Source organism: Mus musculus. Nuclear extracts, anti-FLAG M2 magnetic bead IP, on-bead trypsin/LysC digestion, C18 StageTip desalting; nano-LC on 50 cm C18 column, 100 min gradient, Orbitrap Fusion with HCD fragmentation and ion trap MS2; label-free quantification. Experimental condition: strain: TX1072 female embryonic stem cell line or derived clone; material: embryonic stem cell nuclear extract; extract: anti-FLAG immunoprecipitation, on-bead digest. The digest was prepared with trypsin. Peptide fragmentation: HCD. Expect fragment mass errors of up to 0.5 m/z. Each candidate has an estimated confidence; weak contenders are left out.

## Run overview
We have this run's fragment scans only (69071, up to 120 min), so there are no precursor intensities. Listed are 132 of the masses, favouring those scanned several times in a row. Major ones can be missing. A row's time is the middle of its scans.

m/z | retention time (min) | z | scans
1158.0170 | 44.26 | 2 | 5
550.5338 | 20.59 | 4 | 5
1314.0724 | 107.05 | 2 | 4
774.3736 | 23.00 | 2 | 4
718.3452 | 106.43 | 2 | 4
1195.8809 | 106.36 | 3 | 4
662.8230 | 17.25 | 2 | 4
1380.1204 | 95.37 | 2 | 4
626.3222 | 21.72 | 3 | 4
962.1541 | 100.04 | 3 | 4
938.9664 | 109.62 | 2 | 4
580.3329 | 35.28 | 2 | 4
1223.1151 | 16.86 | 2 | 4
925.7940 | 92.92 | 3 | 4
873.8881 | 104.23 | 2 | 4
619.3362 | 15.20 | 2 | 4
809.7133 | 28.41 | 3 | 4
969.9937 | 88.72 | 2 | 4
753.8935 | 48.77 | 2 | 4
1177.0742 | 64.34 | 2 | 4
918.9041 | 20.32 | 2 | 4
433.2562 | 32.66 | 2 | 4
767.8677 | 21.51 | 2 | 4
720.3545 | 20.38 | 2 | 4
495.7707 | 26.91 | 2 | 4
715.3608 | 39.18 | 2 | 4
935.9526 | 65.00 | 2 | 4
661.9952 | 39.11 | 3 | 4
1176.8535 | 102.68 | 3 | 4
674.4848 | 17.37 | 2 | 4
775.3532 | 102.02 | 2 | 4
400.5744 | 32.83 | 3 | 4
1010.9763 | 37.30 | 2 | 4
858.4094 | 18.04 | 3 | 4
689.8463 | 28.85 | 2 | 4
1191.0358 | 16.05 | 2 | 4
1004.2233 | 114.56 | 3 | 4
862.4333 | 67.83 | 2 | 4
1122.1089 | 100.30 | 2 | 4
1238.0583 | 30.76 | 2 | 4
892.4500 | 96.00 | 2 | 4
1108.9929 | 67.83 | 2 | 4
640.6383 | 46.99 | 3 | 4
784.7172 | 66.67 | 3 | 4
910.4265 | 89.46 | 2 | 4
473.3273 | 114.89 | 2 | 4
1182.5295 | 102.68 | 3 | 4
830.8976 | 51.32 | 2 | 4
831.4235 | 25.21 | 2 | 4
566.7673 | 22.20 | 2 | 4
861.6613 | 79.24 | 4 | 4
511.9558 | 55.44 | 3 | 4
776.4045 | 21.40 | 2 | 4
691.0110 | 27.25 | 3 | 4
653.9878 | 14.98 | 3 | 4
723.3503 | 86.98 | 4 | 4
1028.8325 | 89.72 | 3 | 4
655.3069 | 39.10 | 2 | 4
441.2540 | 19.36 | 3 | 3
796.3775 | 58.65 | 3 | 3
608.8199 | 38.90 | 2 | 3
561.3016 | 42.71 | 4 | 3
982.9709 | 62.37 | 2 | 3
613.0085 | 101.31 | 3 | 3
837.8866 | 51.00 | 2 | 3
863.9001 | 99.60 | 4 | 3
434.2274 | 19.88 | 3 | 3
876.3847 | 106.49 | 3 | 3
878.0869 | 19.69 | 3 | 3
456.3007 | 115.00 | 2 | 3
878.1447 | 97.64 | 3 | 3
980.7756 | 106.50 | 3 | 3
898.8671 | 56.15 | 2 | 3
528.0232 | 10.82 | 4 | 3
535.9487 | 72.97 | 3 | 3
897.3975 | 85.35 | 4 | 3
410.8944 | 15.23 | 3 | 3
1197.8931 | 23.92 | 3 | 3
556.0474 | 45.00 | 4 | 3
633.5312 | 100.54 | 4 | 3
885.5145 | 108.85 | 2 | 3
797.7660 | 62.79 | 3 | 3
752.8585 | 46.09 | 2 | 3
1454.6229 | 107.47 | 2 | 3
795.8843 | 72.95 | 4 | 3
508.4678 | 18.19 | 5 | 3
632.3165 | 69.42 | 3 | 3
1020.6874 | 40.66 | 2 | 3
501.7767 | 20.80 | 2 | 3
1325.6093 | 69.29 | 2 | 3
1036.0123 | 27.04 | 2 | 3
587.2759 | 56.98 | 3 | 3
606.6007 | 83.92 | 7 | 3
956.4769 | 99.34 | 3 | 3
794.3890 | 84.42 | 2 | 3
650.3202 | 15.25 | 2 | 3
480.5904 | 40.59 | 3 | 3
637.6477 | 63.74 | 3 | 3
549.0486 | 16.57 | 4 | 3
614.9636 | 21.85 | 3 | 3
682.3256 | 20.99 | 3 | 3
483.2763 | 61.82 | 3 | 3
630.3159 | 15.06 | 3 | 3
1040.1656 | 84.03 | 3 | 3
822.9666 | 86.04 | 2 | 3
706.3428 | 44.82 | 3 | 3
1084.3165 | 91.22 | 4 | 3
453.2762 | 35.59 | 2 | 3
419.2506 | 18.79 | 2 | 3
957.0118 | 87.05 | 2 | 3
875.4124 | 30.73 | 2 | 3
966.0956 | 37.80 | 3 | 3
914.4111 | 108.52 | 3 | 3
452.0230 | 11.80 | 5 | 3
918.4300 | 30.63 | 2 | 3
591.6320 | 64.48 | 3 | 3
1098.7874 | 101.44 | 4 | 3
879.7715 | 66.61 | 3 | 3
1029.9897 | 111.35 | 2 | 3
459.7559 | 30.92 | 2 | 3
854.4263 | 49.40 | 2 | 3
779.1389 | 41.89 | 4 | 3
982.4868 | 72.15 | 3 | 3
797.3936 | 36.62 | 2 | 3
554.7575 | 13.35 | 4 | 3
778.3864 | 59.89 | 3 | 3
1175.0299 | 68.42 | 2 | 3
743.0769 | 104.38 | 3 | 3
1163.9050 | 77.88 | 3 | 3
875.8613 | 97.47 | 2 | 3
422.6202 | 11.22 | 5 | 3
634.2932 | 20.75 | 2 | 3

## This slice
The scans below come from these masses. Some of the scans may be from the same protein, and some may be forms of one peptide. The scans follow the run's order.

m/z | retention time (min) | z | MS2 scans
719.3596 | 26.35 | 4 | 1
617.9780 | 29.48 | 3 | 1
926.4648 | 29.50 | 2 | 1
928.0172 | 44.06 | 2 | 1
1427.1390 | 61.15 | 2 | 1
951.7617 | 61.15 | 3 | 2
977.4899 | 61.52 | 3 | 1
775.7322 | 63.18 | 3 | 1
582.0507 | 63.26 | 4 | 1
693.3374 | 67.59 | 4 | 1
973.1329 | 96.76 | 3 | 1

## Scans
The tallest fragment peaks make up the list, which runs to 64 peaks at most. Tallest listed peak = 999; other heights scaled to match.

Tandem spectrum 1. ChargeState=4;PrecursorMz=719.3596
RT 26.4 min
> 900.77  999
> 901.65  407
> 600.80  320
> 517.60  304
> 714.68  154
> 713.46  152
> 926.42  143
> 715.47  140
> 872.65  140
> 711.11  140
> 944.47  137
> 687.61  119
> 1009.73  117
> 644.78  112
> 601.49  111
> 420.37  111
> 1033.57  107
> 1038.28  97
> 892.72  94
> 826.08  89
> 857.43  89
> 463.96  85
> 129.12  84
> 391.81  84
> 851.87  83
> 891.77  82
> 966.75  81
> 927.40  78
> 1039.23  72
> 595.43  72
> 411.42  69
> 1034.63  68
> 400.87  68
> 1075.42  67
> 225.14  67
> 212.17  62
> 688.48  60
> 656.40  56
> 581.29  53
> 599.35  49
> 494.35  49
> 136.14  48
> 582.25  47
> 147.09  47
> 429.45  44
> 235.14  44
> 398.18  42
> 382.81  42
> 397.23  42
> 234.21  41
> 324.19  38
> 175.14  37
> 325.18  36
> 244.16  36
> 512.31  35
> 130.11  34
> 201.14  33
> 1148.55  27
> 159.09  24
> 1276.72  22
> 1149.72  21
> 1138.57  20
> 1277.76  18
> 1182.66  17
Proposed peptide: HSVSTSNSGSMPNLAQKDPLRNGVYSK (confidence 0.99)
From: FERM domain-containing protein 4B (Frmd4b, Q920B0)
Peak assignments: y1-H2O (129.12), imm. Y (136.14), y1 (147.09), b2 (225.14), y2 (234.21), b3 (324.19), y3 (397.23), b8^2 (400.87), b4 (411.42), b9^2 (429.45), b5-H2O (494.35), b5 (512.31), y9^2 (517.60), b6-H2O (581.29), b6 (599.35), y16^3 (600.80), y17^3 (644.78), b7 (713.46), y15^2 (851.87), b9 (857.43), y16-H2O^2 (891.77), y16^2 (900.77), b10-H2O (926.42), b10 (944.47), y18^2 (1009.73), y9 (1033.57), y9 isotope (1034.63), y19^2 (1038.28), b11 (1075.42), y10 (1148.55), y10 isotope (1149.72), y11 (1276.72), y11 isotope (1277.76)

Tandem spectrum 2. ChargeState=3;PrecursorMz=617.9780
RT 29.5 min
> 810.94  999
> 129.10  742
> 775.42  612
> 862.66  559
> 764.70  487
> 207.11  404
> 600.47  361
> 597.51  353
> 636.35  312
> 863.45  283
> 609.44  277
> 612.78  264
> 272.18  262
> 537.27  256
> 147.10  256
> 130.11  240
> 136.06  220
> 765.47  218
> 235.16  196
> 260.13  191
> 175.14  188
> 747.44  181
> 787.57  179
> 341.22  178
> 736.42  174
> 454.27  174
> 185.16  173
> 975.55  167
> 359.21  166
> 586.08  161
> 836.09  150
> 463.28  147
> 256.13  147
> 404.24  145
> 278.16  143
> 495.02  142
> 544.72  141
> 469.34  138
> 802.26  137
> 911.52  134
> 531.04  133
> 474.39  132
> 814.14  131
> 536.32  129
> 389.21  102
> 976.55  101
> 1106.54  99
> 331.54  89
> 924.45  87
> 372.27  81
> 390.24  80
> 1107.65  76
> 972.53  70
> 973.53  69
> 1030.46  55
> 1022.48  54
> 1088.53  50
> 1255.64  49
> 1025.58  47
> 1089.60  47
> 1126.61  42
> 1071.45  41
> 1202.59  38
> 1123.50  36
Proposed peptide: KPGWKETNFQVMQMK (confidence 0.99)
From: Cytoskeleton-associated protein 5 (Ckap5, A2AGT5)
Peak assignments: y1-H2O (129.10), y1 (147.10), b4^2 (235.16), y2-H2O (260.13), y2 (278.16), y3-NH3 (389.21), b4 (469.34), y4 (537.27), b9^2 (544.72), b5 (597.51), y5 (636.35), y6-NH3 (747.44), y13^2 (814.14), y14^2 (862.66), y7 (911.52), b8-NH3 (924.45), y8 (1025.58), b9 (1088.53), y9 (1126.61), y10 (1255.64)

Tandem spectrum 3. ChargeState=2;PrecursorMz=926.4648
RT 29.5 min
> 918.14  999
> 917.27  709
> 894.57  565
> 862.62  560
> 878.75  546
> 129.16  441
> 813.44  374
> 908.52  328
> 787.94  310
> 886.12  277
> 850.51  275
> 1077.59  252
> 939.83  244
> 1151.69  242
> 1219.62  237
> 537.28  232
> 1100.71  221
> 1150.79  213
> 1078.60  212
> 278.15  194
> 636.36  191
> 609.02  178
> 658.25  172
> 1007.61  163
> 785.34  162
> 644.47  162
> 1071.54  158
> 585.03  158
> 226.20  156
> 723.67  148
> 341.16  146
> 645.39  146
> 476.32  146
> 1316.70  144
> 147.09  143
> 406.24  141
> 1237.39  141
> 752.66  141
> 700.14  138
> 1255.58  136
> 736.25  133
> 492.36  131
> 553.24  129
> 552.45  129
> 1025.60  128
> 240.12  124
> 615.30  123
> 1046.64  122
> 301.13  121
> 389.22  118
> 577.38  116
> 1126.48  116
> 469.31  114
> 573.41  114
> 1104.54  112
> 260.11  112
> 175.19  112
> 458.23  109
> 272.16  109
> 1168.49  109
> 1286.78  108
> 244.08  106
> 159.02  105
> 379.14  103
The same neutral mass as scan 2, in a different charge state and at about the same time. The peaks in common include scan 2's y1, y2, y4, y5, y8, y9, y10 and y14^2.
Proposed peptide: KPGWKETNFQVMQMK (confidence 0.99)
From: Cytoskeleton-associated protein 5 (Ckap5, A2AGT5)
Peak assignments: y1-H2O (129.16), y1 (147.09), imm. W (159.02), b2 (226.20), y2-H2O (260.11), y2 (278.15), y3-NH3 (389.22), y3 (406.24), b4 (469.31), y4 (537.28), b10^2 (609.02), y5 (636.36), y12^2 (785.34), b13^2 (787.94), y14^2 (862.62), prec-H2O^2 (917.27), y8 (1025.60), b9-NH3 (1071.54), y9 (1126.48), y10 (1255.58)

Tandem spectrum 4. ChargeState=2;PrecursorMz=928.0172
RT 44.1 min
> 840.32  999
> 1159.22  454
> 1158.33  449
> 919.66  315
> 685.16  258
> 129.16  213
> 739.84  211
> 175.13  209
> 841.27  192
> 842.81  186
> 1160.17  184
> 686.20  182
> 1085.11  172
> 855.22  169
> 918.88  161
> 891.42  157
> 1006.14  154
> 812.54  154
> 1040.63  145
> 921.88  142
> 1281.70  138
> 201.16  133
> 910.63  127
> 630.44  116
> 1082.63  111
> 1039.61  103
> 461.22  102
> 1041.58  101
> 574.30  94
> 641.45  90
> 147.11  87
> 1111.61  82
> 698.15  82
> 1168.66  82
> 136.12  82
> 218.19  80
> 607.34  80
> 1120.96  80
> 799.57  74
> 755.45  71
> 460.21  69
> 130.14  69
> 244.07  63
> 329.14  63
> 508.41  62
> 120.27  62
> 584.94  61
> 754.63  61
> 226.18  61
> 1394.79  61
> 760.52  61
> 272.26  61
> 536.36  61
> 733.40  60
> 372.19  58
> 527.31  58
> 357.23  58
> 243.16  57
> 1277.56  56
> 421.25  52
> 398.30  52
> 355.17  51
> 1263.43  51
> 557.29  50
Proposed peptide: IRKEGLDEVAGIINEAK (confidence 0.99)
From: Cytoskeleton-associated protein 5 (Ckap5, A2AGT5)
Peak assignments: y1-H2O (129.16), y1 (147.11), y2-NH3 (201.16), y2 (218.19), y3-H2O (329.14), b3 (398.30), y4 (461.22), b4 (527.31), y5-NH3 (557.29), y5 (574.30), b11^2 (584.94), b12^2 (641.45), b13^2 (698.15), b7 (812.54), b16^2 (855.22), prec-H2O^2 (918.88), b9 (1040.63), b9 isotope (1041.58), b10 (1111.61), y11 (1158.33), b11 (1168.66), b12 (1281.70), b13 (1394.79)

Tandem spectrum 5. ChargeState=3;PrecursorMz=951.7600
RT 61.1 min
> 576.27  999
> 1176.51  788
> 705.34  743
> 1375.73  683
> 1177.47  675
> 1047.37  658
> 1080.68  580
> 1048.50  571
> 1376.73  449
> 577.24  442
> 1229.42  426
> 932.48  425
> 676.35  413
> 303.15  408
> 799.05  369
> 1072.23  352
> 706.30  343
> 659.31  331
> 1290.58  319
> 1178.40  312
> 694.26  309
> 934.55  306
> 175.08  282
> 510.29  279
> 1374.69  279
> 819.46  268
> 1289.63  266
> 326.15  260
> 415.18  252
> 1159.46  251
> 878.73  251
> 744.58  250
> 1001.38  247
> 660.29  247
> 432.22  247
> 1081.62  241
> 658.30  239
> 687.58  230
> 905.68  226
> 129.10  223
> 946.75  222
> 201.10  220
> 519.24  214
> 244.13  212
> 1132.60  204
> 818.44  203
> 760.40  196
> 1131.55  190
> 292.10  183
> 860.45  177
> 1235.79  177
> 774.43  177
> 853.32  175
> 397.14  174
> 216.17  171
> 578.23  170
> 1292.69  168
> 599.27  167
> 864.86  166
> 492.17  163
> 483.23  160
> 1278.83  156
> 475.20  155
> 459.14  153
Proposed peptide: QYAETTPLDGTDGSQLEDNLEGSEQR (confidence 0.99)
From: FERM domain-containing protein 4B (Frmd4b, Q920B0)
Peak assignments: y1 (175.08), b2 (292.10), y2 (303.15), y3-NH3 (415.18), y3 (432.22), b4-NH3 (475.20), b4 (492.17), b9^2 (510.29), y4 (519.24), y5 (576.27), y5 isotope (577.24), b6 (694.26), y6 (705.34), y6 isotope (706.30), y7 (818.44), y8 (932.48), b9-H2O (1001.38), y9 (1047.37), y20^2 (1080.68), b11-H2O or y10-NH3 (1159.46), y10 (1176.51), y11 (1289.63)

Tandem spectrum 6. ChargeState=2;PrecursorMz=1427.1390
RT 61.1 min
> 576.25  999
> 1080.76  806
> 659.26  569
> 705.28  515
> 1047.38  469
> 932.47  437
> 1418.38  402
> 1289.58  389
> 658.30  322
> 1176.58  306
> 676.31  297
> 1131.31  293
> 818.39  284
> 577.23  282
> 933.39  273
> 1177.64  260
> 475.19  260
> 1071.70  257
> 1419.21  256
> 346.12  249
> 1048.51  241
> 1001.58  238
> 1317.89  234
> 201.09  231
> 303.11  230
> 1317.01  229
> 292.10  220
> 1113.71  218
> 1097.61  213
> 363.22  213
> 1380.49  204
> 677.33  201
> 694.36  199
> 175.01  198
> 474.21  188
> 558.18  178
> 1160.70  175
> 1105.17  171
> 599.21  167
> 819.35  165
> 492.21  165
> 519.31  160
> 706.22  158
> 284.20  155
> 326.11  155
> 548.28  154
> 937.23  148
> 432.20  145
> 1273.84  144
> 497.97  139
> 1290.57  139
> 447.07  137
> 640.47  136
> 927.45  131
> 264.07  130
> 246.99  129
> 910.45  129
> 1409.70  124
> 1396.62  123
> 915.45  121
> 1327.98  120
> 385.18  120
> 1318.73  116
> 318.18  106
Same neutral mass as scan 5, at another charge and at about the same time. Recurring here: scan 5's y5, y6, y7, y8, y9, y10, y11 and y20^2.
Proposed peptide: QYAETTPLDGTDGSQLEDNLEGSEQR (confidence 0.99)
From: FERM domain-containing protein 4B (Frmd4b, Q920B0)
Peak assignments: y1 (175.01), a2 (264.07), b2 (292.10), y2 (303.11), b3-NH3 (346.12), b3 (363.22), y3 (432.20), b4-H2O (474.21), b4-NH3 (475.19), b4 (492.21), y4 (519.31), y5 (576.25), y5 isotope (577.23), b6-H2O (676.31), b6 (694.36), y6 (705.28), y6 isotope (706.22), y7 (818.39), y7 isotope (819.35), y8-NH3 (915.45), y8 (932.47), y8 isotope (933.39), y9 (1047.38), y20^2 (1080.76), y10 (1176.58), y11 (1289.58), y11 isotope (1290.57), prec-H2O^2 (1418.38)

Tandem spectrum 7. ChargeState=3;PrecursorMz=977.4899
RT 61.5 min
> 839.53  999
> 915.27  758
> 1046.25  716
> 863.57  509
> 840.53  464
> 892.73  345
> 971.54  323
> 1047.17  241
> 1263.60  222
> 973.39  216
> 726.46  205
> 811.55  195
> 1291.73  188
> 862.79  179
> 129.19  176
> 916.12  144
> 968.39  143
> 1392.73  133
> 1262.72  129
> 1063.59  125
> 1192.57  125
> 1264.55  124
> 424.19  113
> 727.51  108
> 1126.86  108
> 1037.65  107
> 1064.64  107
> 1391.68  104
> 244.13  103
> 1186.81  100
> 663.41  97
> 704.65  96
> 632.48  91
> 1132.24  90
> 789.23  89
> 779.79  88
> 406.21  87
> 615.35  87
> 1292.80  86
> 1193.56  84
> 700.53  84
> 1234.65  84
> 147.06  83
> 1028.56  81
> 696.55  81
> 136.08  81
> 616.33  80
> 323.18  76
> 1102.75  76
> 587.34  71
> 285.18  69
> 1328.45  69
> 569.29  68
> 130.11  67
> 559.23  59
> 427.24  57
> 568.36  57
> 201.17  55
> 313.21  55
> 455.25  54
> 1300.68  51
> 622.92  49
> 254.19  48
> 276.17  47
Proposed peptide: RGNVWLIPPQTYLQAEAEEGRNMEK via the M+1 peak (confidence 0.30); RGNVWLIPPQTYLQ(+0.98)AEAEEGRNMEK (confidence 0.30); RGNVWLIPPQ(+0.98)TYLQAEAEEGRNMEK (confidence 0.20); something else (confidence 0.20)
From: Cullin-7 (Cul7, Q8VE73), if the peptide is right
Peak assignments, taking the likeliest candidate: a1 or y1-H2O (129.19), imm. Y (136.08), y1 (147.06), y2 (276.17), b4 (427.24), y12^2 (696.55), b12-H2O^2 (704.65), b6 (726.46), b6 isotope (727.51), a7 (811.55), b7 (839.53), b7 isotope (840.53), y7 (863.57), prec-H2O^3 (971.54), y18^2 (1046.25), y9 (1063.59), y9 isotope (1064.64), y19^2 (1102.75), y10 (1192.57), y10 isotope (1193.56), b11 (1262.72), y11 (1263.60), y11 isotope (1264.55), y12 (1391.68)

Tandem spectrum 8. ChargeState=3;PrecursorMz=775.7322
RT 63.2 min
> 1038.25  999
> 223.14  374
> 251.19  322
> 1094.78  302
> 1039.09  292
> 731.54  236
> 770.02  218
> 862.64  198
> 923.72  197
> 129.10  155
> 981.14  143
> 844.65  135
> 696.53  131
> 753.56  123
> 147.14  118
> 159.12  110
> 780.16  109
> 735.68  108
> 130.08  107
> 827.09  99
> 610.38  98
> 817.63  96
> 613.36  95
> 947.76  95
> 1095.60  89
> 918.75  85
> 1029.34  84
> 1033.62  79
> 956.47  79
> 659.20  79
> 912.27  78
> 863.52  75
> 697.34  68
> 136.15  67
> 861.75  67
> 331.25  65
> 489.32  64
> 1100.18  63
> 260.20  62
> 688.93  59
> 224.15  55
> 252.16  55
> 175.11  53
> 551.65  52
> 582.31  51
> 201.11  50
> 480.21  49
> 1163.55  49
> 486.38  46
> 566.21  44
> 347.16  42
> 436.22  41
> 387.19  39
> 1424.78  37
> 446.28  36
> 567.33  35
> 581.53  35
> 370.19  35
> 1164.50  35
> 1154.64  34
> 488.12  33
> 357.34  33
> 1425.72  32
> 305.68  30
Proposed peptide: HINDSAPEVRDAAFEALGTALK (confidence 0.99)
From: Cytoskeleton-associated protein 5 (Ckap5, A2AGT5)
Peak assignments: y1-H2O (129.10), y1 (147.14), a2 (223.14), b2 (251.19), y2 (260.20), y3 (331.25), b3-H2O (347.16), b4 (480.21), y14^3 (488.12), y5 (489.32), b17^3 (613.36), b13^2 (688.93), y14^2 (731.54), b14-H2O^2 (753.56), prec-H2O^3 (770.02), b15^2 (827.09), y16^2 (844.65), b16^2 (862.64), b17^2 (918.75), y18^2 (923.72), b18^2 (947.76), y19^2 (981.14), y20-H2O^2 (1029.34), b20^2 (1033.62), y20^2 (1038.25), y21^2 (1094.78)

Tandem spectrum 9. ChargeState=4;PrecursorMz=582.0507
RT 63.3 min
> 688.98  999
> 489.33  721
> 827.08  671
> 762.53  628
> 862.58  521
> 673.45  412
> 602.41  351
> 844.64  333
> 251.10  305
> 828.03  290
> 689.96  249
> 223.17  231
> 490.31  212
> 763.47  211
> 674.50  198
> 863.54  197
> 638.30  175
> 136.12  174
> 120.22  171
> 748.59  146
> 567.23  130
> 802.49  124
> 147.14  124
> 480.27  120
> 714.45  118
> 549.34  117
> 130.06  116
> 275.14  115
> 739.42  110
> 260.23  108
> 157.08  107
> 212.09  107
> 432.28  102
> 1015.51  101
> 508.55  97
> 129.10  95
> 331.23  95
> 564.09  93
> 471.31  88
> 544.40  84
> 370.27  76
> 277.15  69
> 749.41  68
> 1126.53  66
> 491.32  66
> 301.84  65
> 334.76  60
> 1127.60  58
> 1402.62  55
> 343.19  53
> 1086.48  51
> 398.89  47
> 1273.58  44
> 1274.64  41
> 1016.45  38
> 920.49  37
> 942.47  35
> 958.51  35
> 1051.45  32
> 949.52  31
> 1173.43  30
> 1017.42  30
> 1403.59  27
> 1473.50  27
Same neutral mass as scan 8, in a different charge state and at about the same time. Shared peaks include scan 8's b13^2, b15^2, b16^2, y1, y2, y3, y5 and y16^2.
Proposed peptide: HINDSAPEVRDAAFEALGTALK (confidence 0.99)
From: Cytoskeleton-associated protein 5 (Ckap5, A2AGT5)
Peak assignments: imm. F (120.22), y1-H2O (129.10), y1-NH3 (130.06), y1 (147.14), a2 (223.17), b2 (251.10), y2 (260.23), y6^2 (301.84), y3 (331.23), y4 (432.28), y5-H2O (471.31), b4 (480.27), y5 (489.33), y5 isotope (490.31), b5-H2O (549.34), b5 (567.23), y6 (602.41), b6 (638.30), y7 (673.45), y7 isotope (674.50), b13^2 (688.98), b14^2 (762.53), y8 (802.49), b15^2 (827.08), y16^2 (844.64), b16^2 (862.58), y9 (949.52)

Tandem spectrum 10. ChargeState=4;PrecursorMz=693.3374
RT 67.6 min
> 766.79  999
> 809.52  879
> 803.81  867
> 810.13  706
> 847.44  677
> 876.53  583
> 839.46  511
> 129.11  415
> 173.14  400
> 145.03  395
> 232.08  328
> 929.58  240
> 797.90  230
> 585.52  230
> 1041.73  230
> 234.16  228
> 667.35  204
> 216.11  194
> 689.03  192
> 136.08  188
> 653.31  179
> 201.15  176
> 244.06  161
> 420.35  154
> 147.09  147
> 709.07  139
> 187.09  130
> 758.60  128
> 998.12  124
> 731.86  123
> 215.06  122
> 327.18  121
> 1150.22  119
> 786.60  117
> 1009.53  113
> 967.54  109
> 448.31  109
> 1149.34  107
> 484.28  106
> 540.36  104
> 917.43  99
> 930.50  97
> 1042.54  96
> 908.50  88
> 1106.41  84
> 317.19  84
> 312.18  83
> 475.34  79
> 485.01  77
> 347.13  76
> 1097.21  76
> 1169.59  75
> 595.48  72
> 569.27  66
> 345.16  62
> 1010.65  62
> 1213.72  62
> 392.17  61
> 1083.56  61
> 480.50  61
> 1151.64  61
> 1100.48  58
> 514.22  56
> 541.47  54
Proposed peptide: SGSLESQSHLLSEMDSDKPFFTLSK (confidence 0.99)
From: FERM domain-containing protein 4B (Frmd4b, Q920B0)
Peak assignments: y1-H2O (129.11), b2 (145.03), y1 (147.09), b4^2 (173.14), y2-H2O (216.11), b3 (232.08), y2 (234.16), a4 (317.19), b4-H2O (327.18), b4 (345.16), y3 (347.13), y7^2 (420.35), y4 (448.31), y8^2 (484.28), b10^2 (514.22), y10^2 (585.52), y5 (595.48), y20^3 (766.79), y21^3 (809.52), y7 (839.46), y22^3 (847.44), y23^3 (876.53), y16^2 (929.58), y8 (967.54), y17^2 (998.12), b10-NH3 (1009.53), b10-NH3 isotope (1010.65), y18^2 (1041.73), y20^2 (1149.34), y10-H2O (1151.64), y10 (1169.59), y21^2 (1213.72)

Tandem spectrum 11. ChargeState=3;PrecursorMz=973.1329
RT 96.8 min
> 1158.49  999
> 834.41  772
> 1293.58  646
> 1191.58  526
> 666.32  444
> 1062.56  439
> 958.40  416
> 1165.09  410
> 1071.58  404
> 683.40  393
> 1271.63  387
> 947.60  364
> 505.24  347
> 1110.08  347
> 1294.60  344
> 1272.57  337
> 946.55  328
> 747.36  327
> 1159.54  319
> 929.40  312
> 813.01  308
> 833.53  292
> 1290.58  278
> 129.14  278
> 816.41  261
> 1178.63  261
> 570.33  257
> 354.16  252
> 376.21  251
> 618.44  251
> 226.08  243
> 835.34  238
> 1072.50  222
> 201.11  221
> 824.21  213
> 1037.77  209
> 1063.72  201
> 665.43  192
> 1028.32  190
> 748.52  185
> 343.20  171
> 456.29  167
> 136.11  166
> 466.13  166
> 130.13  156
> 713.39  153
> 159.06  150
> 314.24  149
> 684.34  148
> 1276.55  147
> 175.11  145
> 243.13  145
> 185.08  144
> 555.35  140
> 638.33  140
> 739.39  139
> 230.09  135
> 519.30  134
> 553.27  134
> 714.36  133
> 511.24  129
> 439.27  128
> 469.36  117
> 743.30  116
Proposed peptide: KLELADYLCEDPQQLSLEDTFSTMK (confidence 0.99)
From: Inverted formin-2 (Inf2, Q0GNC1)
Peak assignments: y1-H2O (129.14), imm. Y (136.11), b4^2 (243.13), a3 (343.20), b3-NH3 (354.16), a4 (456.29), y4 (466.13), b5 (555.35), y6 (714.36), y14^2 (813.01), b7-NH3 (816.41), b14^2 (824.21), b7 (833.53), b8 (946.55), y8 (958.40), y9 (1071.58), y9 isotope (1072.50), y10 (1158.49), y10 isotope (1159.54), b10 (1178.63), y11 (1271.63), y11 isotope (1272.57), b11-NH3 (1276.55), b11 (1293.58), b11 isotope (1294.60)

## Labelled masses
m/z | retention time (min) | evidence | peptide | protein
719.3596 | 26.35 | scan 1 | HSVSTSNSGSMPNLAQKDPLRNGVYSK | Frmd4b
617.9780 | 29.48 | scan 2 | KPGWKETNFQVMQMK | Ckap5
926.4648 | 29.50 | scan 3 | KPGWKETNFQVMQMK | Ckap5
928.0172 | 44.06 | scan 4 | IRKEGLDEVAGIINEAK | Ckap5
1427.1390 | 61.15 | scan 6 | QYAETTPLDGTDGSQLEDNLEGSEQR | Frmd4b
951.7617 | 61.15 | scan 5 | QYAETTPLDGTDGSQLEDNLEGSEQR | Frmd4b
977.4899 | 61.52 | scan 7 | RGNVWLIPPQTYLQAEAEEGRNMEK via the M+1 peak (only a guess) | Cul7, if the peptide is right
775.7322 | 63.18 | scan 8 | HINDSAPEVRDAAFEALGTALK | Ckap5
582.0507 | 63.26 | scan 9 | HINDSAPEVRDAAFEALGTALK | Ckap5
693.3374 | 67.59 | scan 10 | SGSLESQSHLLSEMDSDKPFFTLSK | Frmd4b
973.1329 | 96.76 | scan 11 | KLELADYLCEDPQQLSLEDTFSTMK | Inf2

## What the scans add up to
- Scans 1, 5, 6 and 10: 3 peptides of FERM domain-containing protein 4B (Frmd4b, Q920B0). These scans cover residues 693-717, 770-796 and 997-1022 of its 1035 residues.
- Scans 2, 3, 4, 8 and 9: 3 peptides of Cytoskeleton-associated protein 5 (Ckap5, A2AGT5). These scans cover residues 447-468, 647-661 and 876-892 of its 2032 residues.